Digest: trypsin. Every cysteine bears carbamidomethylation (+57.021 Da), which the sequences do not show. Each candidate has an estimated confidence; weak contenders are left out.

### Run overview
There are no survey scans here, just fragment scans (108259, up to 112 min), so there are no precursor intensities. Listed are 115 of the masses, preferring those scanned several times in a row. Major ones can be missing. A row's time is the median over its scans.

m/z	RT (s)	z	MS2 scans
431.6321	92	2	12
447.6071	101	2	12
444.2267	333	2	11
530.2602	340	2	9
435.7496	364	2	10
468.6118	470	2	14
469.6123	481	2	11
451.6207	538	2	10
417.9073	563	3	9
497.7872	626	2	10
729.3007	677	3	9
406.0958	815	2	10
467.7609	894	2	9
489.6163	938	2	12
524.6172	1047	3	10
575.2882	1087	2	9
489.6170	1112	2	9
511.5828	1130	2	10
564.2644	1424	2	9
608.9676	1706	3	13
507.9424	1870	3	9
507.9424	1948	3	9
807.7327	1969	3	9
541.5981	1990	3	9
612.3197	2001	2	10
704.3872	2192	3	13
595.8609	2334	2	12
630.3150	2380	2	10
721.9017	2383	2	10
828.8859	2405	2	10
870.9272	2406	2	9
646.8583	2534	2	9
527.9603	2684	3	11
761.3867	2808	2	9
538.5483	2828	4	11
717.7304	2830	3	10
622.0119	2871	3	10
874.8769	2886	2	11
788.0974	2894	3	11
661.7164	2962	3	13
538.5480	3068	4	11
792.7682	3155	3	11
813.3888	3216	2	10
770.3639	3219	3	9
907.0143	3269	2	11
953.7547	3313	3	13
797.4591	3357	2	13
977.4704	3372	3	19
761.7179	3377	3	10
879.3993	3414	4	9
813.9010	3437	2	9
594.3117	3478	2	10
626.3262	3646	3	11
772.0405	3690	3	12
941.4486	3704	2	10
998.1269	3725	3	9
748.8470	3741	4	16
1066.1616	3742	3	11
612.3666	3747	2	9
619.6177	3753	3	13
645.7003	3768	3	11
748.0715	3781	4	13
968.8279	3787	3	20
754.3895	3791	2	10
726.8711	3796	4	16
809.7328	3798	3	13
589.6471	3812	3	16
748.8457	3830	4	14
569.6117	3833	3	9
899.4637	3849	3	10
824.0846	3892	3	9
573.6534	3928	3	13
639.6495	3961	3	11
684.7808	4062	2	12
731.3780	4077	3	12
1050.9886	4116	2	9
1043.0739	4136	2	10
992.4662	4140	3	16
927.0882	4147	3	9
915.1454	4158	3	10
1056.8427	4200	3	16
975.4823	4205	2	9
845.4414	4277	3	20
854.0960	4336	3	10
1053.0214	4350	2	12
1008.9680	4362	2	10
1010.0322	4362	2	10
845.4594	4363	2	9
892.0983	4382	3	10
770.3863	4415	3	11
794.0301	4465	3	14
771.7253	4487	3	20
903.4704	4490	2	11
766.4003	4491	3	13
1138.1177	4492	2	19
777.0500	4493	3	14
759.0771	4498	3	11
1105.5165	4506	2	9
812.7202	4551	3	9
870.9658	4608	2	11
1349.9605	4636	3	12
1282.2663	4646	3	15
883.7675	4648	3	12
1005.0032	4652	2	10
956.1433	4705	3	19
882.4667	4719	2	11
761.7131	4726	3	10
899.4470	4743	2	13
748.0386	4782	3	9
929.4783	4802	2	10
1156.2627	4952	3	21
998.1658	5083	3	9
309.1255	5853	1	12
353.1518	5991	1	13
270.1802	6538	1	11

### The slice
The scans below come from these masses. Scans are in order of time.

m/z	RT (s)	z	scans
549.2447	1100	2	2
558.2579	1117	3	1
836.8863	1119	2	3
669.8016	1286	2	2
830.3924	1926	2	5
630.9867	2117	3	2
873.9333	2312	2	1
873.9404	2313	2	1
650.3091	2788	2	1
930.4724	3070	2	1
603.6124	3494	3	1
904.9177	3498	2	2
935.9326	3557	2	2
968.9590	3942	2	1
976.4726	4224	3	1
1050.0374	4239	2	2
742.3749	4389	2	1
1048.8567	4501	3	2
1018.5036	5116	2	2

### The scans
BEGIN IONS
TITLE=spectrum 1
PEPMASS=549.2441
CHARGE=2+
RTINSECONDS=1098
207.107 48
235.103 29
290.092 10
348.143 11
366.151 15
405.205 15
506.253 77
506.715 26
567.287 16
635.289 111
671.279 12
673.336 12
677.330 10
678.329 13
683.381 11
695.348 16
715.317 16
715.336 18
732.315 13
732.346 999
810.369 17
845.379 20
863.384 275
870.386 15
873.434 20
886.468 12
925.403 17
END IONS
What each peak is: 405.205 = y3, 506.253 = y4, 635.289 = y5, 732.346 = y6, 863.384 = y7, 235.103 = b2, 715.317 = y6-NH3, 845.379 = y7-H2O
First choice: SFMPETTER
Conf.: 99%
Alternative assignments: none in contention

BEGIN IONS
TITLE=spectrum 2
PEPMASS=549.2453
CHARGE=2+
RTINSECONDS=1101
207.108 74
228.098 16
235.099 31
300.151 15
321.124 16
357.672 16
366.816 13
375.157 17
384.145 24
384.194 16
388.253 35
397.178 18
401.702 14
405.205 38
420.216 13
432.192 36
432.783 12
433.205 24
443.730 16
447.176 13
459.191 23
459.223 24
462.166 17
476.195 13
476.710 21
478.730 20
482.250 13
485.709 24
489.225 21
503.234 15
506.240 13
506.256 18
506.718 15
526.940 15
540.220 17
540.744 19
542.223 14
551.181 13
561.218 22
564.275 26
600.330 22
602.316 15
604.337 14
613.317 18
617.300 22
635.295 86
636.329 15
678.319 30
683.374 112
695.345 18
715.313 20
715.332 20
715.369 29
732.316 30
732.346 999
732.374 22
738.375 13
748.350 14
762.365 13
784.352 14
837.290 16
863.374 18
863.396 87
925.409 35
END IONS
Same precursor as scan 1 and at about the same time. Recurring here: scan 1's y3, y4, y5, y6 and y7.
What each peak is: 405.205 = y3, 506.256 = y4, 635.295 = y5, 732.346 = y6, 863.396 = y7, 432.192 = y7++, 489.225 = y4-NH3, 715.332 = y6-NH3, 357.672 = y6-H2O++, 207.108 = a2, 540.744 = p-NH3++
First choice: SFMPETTER
Conf.: 98%
Alternative assignments: none in contention

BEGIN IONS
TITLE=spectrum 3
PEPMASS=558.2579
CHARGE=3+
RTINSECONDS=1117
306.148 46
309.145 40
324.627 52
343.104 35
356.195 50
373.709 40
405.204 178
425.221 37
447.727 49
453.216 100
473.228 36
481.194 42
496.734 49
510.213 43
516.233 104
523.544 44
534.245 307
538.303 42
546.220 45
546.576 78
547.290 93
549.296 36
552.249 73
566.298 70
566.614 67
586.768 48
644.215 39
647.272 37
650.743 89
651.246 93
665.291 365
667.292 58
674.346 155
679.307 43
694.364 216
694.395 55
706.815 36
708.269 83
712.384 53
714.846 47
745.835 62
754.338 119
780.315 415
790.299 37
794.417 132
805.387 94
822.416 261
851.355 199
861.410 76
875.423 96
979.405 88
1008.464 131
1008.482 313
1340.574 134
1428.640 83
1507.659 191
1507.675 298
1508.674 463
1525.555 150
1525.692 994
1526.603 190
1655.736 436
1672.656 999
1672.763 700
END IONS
What each peak is: 405.204 = y4, 534.245 = y5, 665.291 = y6, 780.315 = y7, 851.355 = y8, 979.405 = y9, 679.307 = y12++, 1428.640 = y13, 1525.692 = y14, 453.216 = b4, 566.298 = b5, 694.364 = b6, 822.416 = b7, 1008.482 = b9, 516.233 = y5-H2O, 647.272 = y6-H2O, 324.627 = y6-NH3++, 481.194 = y9-H2O++, 1340.574 = y12-NH3, 1507.675 = y14-H2O, 754.338 = y14-H2O++, 805.387 = b7-NH3, 1508.674 = b14-H2O, 552.249 = p-H2O+++, 1672.763 = p, 547.290 = int PAHLQ
First choice: FPAHLQQADMESNGK
Conf.: 99%
Alternative assignments: none in contention

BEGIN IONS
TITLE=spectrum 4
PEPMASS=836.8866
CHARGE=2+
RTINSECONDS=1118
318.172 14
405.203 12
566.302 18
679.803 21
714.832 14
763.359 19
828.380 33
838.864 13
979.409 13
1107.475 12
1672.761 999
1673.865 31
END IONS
Same neutral mass as scan 3, at another charge and at about the same time. Shared peaks include that scan's b5, y4 and y9.
What each peak is: 318.172 = y3, 405.203 = y4, 979.409 = y9, 1107.475 = y10, 714.832 = y13++, 763.359 = y14++, 566.302 = b5, 828.380 = p-NH3++, 1672.761 = p
First choice: FPAHLQQADMESNGK
Conf.: 90%
Alternative assignments: none in contention

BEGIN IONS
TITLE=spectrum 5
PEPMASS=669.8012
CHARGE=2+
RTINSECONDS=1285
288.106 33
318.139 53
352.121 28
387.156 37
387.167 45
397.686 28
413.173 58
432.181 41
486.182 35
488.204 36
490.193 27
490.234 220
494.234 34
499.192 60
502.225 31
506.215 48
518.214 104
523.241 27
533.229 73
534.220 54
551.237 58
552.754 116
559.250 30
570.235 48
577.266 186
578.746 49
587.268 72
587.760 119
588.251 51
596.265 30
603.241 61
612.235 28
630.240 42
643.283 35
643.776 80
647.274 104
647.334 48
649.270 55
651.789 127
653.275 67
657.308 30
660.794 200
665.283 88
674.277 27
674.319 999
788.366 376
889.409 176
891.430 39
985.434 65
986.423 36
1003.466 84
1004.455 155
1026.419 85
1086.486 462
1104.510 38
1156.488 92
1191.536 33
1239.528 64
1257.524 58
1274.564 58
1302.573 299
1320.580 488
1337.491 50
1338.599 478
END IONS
What each peak is: 490.234 = y3, 577.266 = y4, 674.319 = y5, 788.366 = y6, 889.409 = y7, 1003.466 = y8, 502.225 = y8++, 1104.510 = y9, 552.754 = y9++, 1191.536 = y10, 596.265 = y10++, 551.237 = b5, 665.283 = b6, 559.250 = y4-H2O, 657.308 = y5-NH3, 985.434 = y8-H2O, 986.423 = y8-NH3, 1086.486 = y9-H2O, 587.268 = y10-H2O++, 587.760 = y10-NH3++, 318.139 = b3-H2O, 432.181 = b4-H2O, 533.229 = b5-H2O, 534.220 = b5-NH3, 647.274 = b6-H2O, 660.794 = p-H2O++, 1338.599 = p
First choice: FSTNTNPSWER
Conf.: 99%
Alternative assignments: none in contention

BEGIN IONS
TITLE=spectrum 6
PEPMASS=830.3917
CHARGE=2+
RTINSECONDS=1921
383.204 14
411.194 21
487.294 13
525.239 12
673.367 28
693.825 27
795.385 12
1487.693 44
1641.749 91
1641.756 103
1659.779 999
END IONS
What each peak is: no ion series assigned
First choice: no reliable match

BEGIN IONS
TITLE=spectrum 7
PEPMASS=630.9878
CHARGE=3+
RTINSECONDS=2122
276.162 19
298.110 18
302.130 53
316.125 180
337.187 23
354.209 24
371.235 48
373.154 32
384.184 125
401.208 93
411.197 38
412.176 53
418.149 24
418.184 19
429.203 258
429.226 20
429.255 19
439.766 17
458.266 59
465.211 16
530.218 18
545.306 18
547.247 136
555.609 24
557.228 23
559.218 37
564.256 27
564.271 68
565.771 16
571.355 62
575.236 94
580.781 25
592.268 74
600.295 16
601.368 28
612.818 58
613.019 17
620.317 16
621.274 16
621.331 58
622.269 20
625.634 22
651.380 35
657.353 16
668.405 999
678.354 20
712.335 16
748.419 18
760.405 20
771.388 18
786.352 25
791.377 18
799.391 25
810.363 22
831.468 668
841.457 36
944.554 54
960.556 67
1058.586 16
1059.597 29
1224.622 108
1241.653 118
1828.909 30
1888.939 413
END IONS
What each peak is: no ion series assigned
First choice: none found
A peptide near this m/z would explain some peaks: NSNIYPLSPVR (2+), giving 316.125 = b3, 571.355 = y5, 668.405 = y6, 831.468 = y7, 944.554 = y8

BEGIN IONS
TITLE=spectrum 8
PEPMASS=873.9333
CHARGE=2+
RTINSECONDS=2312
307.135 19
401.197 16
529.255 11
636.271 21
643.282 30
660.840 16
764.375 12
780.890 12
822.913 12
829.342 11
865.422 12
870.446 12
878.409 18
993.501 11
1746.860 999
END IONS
What each peak is: 636.271 = y5, 764.375 = y6, 878.409 = y7, 643.282 = b6, 865.422 = p-NH3++, 1746.860 = p
First choice: GEEIVDLINKNTNCK
Conf.: 90%
Alternative assignments: none in contention

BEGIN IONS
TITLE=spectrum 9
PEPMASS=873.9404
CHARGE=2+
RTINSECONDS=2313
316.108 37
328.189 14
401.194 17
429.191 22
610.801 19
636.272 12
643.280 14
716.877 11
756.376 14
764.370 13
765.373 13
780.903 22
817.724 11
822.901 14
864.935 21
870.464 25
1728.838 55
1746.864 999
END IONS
Same precursor as scan 8 and at about the same time. Shared peaks include that scan's b6, y5 and y6.
What each peak is: 636.272 = y5, 764.370 = y6, 780.903 = y13++, 316.108 = b3, 429.191 = b4, 643.280 = b6, 756.376 = b7, 864.935 = p-H2O++, 1746.864 = p
First choice: GEEIVDLINKNTNCK
Conf.: 90%
Alternative assignments: none in contention

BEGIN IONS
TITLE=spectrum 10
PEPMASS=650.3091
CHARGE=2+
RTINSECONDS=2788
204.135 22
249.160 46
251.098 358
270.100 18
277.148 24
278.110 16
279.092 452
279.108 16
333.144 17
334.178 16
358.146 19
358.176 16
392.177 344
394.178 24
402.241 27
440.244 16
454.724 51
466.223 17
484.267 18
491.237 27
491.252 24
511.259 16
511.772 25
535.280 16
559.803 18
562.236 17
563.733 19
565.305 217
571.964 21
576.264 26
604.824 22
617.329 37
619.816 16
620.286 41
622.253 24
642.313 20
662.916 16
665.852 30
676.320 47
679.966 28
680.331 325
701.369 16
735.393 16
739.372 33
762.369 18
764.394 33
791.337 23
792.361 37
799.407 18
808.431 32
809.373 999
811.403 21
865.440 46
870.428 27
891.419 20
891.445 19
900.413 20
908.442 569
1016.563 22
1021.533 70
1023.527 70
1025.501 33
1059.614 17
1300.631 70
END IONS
What each peak is: 402.241 = y3, 565.305 = y4, 680.331 = y5, 809.373 = y6, 908.442 = y7, 454.724 = y7++, 1021.533 = y8, 511.259 = y8++, 279.092 = b2, 392.177 = b3, 491.252 = b4, 620.286 = b5, 891.419 = y7-NH3, 251.098 = a2, 278.110 = int YN
First choice: DYLVEDYNIR
Conf.: 99%
Alternative assignments: none in contention

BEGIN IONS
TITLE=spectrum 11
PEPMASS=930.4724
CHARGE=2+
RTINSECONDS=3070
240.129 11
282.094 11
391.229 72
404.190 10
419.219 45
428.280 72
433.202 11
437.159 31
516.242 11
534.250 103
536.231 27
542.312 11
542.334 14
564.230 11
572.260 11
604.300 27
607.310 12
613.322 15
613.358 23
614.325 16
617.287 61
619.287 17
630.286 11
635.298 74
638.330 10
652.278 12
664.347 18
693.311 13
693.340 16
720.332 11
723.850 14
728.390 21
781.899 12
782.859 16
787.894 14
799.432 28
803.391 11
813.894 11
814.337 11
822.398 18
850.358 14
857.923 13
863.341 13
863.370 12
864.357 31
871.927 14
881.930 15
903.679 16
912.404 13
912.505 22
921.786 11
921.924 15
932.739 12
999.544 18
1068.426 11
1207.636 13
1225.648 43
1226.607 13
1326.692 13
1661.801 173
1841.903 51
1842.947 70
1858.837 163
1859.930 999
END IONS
What each peak is: 428.280 = y4, 542.334 = y5, 613.358 = y6, 728.390 = y7, 799.432 = y8, 912.505 = y9, 1225.648 = y12, 613.322 = y12++, 1326.692 = y13, 1661.801 = y16, 534.250 = b5, 635.298 = b6, 1207.636 = y12-H2O, 822.398 = y16-H2O++, 871.927 = y17-H2O++, 516.242 = b5-H2O, 617.287 = b6-H2O, 607.310 = a6, 1859.930 = p
First choice: VVGYDTPSELADANPALK
Conf.: 99%
Alternative assignments: none in contention

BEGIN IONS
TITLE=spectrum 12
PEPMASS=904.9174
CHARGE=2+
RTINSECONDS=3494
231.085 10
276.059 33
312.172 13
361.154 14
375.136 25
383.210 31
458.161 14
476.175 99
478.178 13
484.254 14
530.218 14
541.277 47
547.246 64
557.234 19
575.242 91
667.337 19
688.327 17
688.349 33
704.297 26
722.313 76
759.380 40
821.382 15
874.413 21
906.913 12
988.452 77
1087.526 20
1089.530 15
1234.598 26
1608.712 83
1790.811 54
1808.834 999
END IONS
What each peak is: 312.172 = y2, 383.210 = y3, 484.254 = y4, 541.277 = y5, 688.349 = y6, 759.380 = y7, 874.413 = y8, 988.452 = y9, 1087.526 = y10, 1234.598 = y11, 667.337 = y12++, 1608.712 = y14, 361.154 = b3, 476.175 = b4, 575.242 = b5, 722.313 = b6, 821.382 = b7, 458.161 = b4-H2O, 557.234 = b5-H2O, 704.297 = b6-H2O, 547.246 = a5, 1808.834 = p
First choice: SLCDVFVNDAFGTAHR
Conf.: 99%
Alternative assignments: none in contention

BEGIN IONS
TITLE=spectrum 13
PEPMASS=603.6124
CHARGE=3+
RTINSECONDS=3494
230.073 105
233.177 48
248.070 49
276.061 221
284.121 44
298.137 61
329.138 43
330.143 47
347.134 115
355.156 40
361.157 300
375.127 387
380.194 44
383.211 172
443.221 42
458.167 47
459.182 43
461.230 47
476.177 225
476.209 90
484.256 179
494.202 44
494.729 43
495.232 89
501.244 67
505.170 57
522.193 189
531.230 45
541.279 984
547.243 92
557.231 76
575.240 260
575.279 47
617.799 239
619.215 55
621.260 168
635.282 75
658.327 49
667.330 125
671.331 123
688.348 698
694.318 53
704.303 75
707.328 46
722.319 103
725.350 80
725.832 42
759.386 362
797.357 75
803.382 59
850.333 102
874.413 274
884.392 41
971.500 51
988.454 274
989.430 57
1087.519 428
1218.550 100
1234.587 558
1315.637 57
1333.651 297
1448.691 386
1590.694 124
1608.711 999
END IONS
The same neutral mass as scan 12, at another charge and at about the same time. Recurring here: scan 12's y6, y7, y8, y9, y10, y11, y12++ and y14.
What each peak is: 383.211 = y3, 484.256 = y4, 541.279 = y5, 688.348 = y6, 759.386 = y7, 380.194 = y7++, 874.413 = y8, 988.454 = y9, 494.729 = y9++, 1087.519 = y10, 1234.587 = y11, 617.799 = y11++, 1333.651 = y12, 667.330 = y12++, 1448.691 = y13, 1608.711 = y14, 361.157 = b3, 476.177 = b4, 575.240 = b5, 722.319 = b6, 671.331 = y6-NH3, 1315.637 = y12-H2O, 658.327 = y12-H2O++, 1590.694 = y14-H2O, 458.167 = b4-H2O, 557.231 = b5-H2O, 704.303 = b6-H2O, 803.382 = b7-H2O, 694.318 = a6, 248.070 = int CD-CO, 276.061 = int CD, 375.127 = int CDV, 476.209 = int FVND
First choice: SLCDVFVNDAFGTAHR
Conf.: 99%
Alternative assignments: none in contention

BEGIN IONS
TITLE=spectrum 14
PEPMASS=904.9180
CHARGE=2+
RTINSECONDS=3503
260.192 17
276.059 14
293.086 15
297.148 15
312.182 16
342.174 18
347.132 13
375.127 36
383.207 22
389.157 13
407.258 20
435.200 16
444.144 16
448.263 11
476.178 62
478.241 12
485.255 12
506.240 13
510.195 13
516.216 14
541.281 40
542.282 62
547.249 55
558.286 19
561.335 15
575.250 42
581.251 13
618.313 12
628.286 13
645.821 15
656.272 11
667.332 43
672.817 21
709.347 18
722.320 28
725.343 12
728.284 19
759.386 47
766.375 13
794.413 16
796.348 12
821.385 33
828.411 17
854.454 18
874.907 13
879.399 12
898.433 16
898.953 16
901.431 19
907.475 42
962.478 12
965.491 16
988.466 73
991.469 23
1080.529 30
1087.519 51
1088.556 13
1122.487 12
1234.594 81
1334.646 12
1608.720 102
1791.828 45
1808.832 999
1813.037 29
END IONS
Same precursor as scan 12 and at about the same time. The peaks in common include scan 12's b7, y5, y7, y9, y10, y11, y12++ and y14.
What each peak is: 312.182 = y2, 541.281 = y5, 759.386 = y7, 988.466 = y9, 1087.519 = y10, 1234.594 = y11, 667.332 = y12++, 1608.720 = y14, 476.178 = b4, 575.250 = b5, 722.320 = b6, 821.385 = b7, 796.348 = y14-NH3++, 1808.832 = p
First choice: SLCDVFVNDAFGTAHR
Conf.: 99%
Alternative assignments: none in contention

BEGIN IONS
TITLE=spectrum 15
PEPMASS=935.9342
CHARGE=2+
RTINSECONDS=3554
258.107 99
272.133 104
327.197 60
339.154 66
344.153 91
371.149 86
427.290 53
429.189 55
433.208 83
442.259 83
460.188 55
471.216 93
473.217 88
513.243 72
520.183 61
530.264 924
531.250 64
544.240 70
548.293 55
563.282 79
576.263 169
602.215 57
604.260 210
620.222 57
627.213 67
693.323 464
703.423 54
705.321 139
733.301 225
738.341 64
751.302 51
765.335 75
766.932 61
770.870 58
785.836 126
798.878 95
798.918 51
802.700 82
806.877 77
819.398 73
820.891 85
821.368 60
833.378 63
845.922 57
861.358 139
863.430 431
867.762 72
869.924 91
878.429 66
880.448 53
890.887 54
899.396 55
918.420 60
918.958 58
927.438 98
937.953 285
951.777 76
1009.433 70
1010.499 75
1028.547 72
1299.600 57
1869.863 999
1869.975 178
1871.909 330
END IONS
What each peak is: 433.208 = y4, 530.264 = y5, 693.323 = y6, 863.430 = y8, 1010.499 = y9, 473.217 = b4, 604.260 = b5, 733.301 = b6, 861.358 = b7, 272.133 = y2-NH3, 576.263 = a5
First choice: TLEEMEQFGLYPSGNR
Conf.: 99%
Alternative assignments: none in contention

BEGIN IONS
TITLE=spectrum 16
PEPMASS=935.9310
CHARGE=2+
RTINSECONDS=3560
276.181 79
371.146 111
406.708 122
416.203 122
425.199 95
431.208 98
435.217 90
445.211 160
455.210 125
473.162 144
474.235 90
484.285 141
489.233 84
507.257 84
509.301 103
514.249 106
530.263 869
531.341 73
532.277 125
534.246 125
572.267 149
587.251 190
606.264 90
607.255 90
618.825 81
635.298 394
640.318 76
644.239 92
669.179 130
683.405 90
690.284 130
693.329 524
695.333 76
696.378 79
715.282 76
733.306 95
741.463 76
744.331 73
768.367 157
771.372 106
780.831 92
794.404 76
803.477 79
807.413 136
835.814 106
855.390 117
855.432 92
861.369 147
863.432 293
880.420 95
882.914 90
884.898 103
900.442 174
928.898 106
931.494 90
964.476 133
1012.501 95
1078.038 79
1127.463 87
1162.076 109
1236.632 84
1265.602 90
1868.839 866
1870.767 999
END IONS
The same precursor as scan 15 and at about the same time. Recurring here: that scan's b6, b7, y5, y6 and y8.
What each peak is: 530.263 = y5, 693.329 = y6, 863.432 = y8, 733.306 = b6, 861.369 = b7, 455.210 = b4-H2O
First choice: TLEEMEQFGLYPSGNR
Conf.: 90%
Alternative assignments: none in contention

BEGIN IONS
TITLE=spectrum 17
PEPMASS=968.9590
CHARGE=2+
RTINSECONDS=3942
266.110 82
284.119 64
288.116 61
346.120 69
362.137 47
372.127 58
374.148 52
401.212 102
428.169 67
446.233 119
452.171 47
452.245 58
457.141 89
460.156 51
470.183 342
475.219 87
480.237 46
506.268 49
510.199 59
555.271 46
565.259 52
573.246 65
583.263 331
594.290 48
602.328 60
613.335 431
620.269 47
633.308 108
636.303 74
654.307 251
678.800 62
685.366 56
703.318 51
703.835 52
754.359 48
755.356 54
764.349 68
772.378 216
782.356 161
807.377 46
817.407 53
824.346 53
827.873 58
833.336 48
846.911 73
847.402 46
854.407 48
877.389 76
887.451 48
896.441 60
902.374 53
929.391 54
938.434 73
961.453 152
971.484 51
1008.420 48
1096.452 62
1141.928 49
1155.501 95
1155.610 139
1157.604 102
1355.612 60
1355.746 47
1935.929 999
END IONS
What each peak is: no ion series assigned
First choice: unknown

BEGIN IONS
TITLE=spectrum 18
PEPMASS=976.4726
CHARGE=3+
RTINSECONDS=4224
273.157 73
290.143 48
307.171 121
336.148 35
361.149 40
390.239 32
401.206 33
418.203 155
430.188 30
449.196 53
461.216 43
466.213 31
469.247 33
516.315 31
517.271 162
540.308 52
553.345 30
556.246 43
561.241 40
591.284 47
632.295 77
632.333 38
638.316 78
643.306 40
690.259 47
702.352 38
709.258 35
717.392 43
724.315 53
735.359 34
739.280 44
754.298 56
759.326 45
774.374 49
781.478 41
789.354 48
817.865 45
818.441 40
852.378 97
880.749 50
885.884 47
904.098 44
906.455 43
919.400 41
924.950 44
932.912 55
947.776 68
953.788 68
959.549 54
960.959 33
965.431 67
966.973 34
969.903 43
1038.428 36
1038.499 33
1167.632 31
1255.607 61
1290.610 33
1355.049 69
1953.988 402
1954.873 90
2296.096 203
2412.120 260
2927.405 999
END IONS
What each peak is: 390.239 = y3, 638.316 = y11++, 1038.499 = y18++, 2296.096 = y20, 1255.607 = y22++, 290.143 = b3, 418.203 = b4, 517.271 = b5, 632.295 = b6, 852.378 = b8
First choice: AFAQVDGYEVALCDIKQEWAEGGKDK
Conf.: 60%
Alternative assignments: another sequence or form (confidence 40%)

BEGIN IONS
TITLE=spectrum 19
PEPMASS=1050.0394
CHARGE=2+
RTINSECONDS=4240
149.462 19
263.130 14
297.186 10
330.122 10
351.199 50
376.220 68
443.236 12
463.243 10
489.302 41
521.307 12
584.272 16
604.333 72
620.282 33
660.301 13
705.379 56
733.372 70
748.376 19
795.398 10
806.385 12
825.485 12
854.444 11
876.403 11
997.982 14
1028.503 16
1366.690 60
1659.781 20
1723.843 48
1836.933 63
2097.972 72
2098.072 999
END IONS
What each peak is: 351.199 = y3, 521.307 = y5, 748.376 = y13++, 1836.933 = y16, 376.220 = b3, 489.302 = b4, 604.333 = b5, 733.372 = b6, 705.379 = a6
First choice: YVILDEPIQSEKYGIGFK
Conf.: 90%
Alternative assignments: none in contention

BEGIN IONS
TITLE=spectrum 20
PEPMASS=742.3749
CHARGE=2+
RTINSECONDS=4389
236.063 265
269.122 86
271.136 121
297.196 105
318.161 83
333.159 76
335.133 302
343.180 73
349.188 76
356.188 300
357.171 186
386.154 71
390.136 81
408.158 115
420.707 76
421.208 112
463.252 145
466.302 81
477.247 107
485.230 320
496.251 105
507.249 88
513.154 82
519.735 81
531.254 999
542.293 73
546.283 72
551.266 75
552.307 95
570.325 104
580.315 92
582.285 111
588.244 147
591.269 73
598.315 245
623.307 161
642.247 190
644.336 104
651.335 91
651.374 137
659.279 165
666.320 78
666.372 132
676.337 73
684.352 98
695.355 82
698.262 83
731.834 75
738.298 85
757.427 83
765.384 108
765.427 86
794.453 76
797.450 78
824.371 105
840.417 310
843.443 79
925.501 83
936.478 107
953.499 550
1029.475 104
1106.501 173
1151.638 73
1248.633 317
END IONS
What each peak is: 236.063 = y2, 335.133 = y3, 531.254 = y5, 644.336 = y6, 357.171 = b4, 485.230 = b5, 598.315 = b6, 840.417 = b8, 953.499 = b9, 580.315 = b6-H2O, 936.478 = b9-NH3, 925.501 = a9, 356.188 = int QIN
First choice: DAGLQINQLPVVGC
Conf.: 90%
Alternative assignments: none in contention

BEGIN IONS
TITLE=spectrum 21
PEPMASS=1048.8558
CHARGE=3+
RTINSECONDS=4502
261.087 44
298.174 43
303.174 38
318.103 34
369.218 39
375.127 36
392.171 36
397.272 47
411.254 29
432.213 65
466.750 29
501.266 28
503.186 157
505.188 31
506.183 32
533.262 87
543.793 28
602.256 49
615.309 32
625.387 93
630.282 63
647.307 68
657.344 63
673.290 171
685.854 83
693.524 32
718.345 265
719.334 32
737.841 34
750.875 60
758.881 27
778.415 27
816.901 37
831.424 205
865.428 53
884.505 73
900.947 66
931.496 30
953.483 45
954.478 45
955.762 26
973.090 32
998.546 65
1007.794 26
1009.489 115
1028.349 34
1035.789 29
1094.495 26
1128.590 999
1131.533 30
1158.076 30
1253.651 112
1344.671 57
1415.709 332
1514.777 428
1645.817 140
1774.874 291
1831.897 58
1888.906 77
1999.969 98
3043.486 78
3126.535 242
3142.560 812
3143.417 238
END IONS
What each peak is: 303.174 = y3, 432.213 = y4, 533.262 = y5, 647.307 = y6, 718.345 = y7, 831.424 = y8, 1128.590 = y11, 657.344 = y13++, 685.854 = y14++, 865.428 = y17++, 900.947 = y18++, 397.272 = b4, 625.387 = b6, 884.505 = b9, 998.546 = b10, 1344.671 = b13, 1415.709 = b14, 1514.777 = b15, 1645.817 = b16, 1774.874 = b17, 1831.897 = b18, 1888.906 = b19, 630.282 = y6-NH3, 1999.969 = b20-NH3, 261.087 = int ME, 298.174 = int PTV
First choice: IIGIDLGTTNSCVAVMEGGQPTVIANTEGAR
Conf.: 99%
Alternative assignments: none in contention

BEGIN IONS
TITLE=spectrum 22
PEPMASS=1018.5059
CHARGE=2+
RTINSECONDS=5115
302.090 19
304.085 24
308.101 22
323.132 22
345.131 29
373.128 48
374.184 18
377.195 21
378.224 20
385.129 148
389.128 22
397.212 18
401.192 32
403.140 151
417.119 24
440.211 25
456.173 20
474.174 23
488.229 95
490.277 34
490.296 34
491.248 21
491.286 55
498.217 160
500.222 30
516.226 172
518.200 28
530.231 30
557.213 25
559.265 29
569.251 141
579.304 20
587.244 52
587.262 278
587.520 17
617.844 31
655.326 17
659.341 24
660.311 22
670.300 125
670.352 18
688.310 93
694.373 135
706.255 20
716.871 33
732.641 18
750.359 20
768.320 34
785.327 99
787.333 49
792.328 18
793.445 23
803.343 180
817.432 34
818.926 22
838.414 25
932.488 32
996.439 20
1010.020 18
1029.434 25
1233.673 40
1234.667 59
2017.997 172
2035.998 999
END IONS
What each peak is: 490.296 = y4, 694.373 = y6, 793.445 = y7, 1233.673 = y11, 817.432 = y15++, 932.488 = y17++, 403.140 = b4, 516.226 = b5, 587.262 = b6, 688.310 = b7, 803.343 = b8, 1029.434 = b10, 716.871 = y13-NH3++, 385.129 = b4-H2O, 498.217 = b5-H2O, 569.251 = b6-H2O, 670.300 = b7-H2O, 785.327 = b8-H2O, 488.229 = a5, 2035.998 = p, 491.248 = int FLTE, 1234.667 = y11 isotope
First choice: GDETIATDPETLVGFLTEK
Conf.: 99%
Alternative assignments: none in contention

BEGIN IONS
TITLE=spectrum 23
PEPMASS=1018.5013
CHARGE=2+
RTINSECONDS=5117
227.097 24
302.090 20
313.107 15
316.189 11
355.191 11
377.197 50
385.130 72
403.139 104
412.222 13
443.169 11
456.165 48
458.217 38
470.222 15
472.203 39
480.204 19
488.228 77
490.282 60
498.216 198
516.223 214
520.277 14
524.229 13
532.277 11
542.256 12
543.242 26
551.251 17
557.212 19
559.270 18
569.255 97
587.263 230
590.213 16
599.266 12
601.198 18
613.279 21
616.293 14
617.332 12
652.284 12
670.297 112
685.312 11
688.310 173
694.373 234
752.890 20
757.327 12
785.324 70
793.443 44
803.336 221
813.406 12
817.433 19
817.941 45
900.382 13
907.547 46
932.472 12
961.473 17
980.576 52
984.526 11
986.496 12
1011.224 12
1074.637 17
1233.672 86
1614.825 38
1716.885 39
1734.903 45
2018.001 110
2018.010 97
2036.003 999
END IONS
Same precursor as scan 22 and at about the same time. The peaks in common include scan 22's b6, b7, b8, y6, y7, y11, y15++ and y17++.
What each peak is: 377.197 = y3, 490.282 = y4, 694.373 = y6, 793.443 = y7, 1233.672 = y11, 617.332 = y11++, 817.433 = y15++, 1734.903 = y16, 932.472 = y17++, 302.090 = b3, 403.139 = b4, 516.223 = b5, 587.263 = b6, 688.310 = b7, 803.336 = b8, 900.382 = b9, 1716.885 = y16-H2O, 385.130 = b4-H2O, 498.216 = b5-H2O, 569.255 = b6-H2O, 670.297 = b7-H2O, 785.324 = b8-H2O, 488.228 = a5, 559.270 = a6, 2036.003 = p
First choice: GDETIATDPETLVGFLTEK
Conf.: 99%
Alternative assignments: none in contention

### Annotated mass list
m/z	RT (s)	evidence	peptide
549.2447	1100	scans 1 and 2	SFMPETTER
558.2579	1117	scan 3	FPAHLQQADMESNGK
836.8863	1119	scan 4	FPAHLQQADMESNGK
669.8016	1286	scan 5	FSTNTNPSWER
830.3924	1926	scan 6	unassigned
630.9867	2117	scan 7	unassigned
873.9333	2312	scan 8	GEEIVDLINKNTNCK
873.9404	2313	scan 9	GEEIVDLINKNTNCK
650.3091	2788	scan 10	DYLVEDYNIR
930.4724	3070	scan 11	VVGYDTPSELADANPALK
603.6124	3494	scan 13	SLCDVFVNDAFGTAHR
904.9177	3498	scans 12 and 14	SLCDVFVNDAFGTAHR
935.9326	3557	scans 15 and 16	TLEEMEQFGLYPSGNR
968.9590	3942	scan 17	unassigned
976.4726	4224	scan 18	AFAQVDGYEVALCDIKQEWAEGGKDK (uncertain)
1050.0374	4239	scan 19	YVILDEPIQSEKYGIGFK
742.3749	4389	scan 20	DAGLQINQLPVVGC
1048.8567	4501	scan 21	IIGIDLGTTNSCVAVMEGGQPTVIANTEGAR
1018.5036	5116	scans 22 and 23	GDETIATDPETLVGFLTEK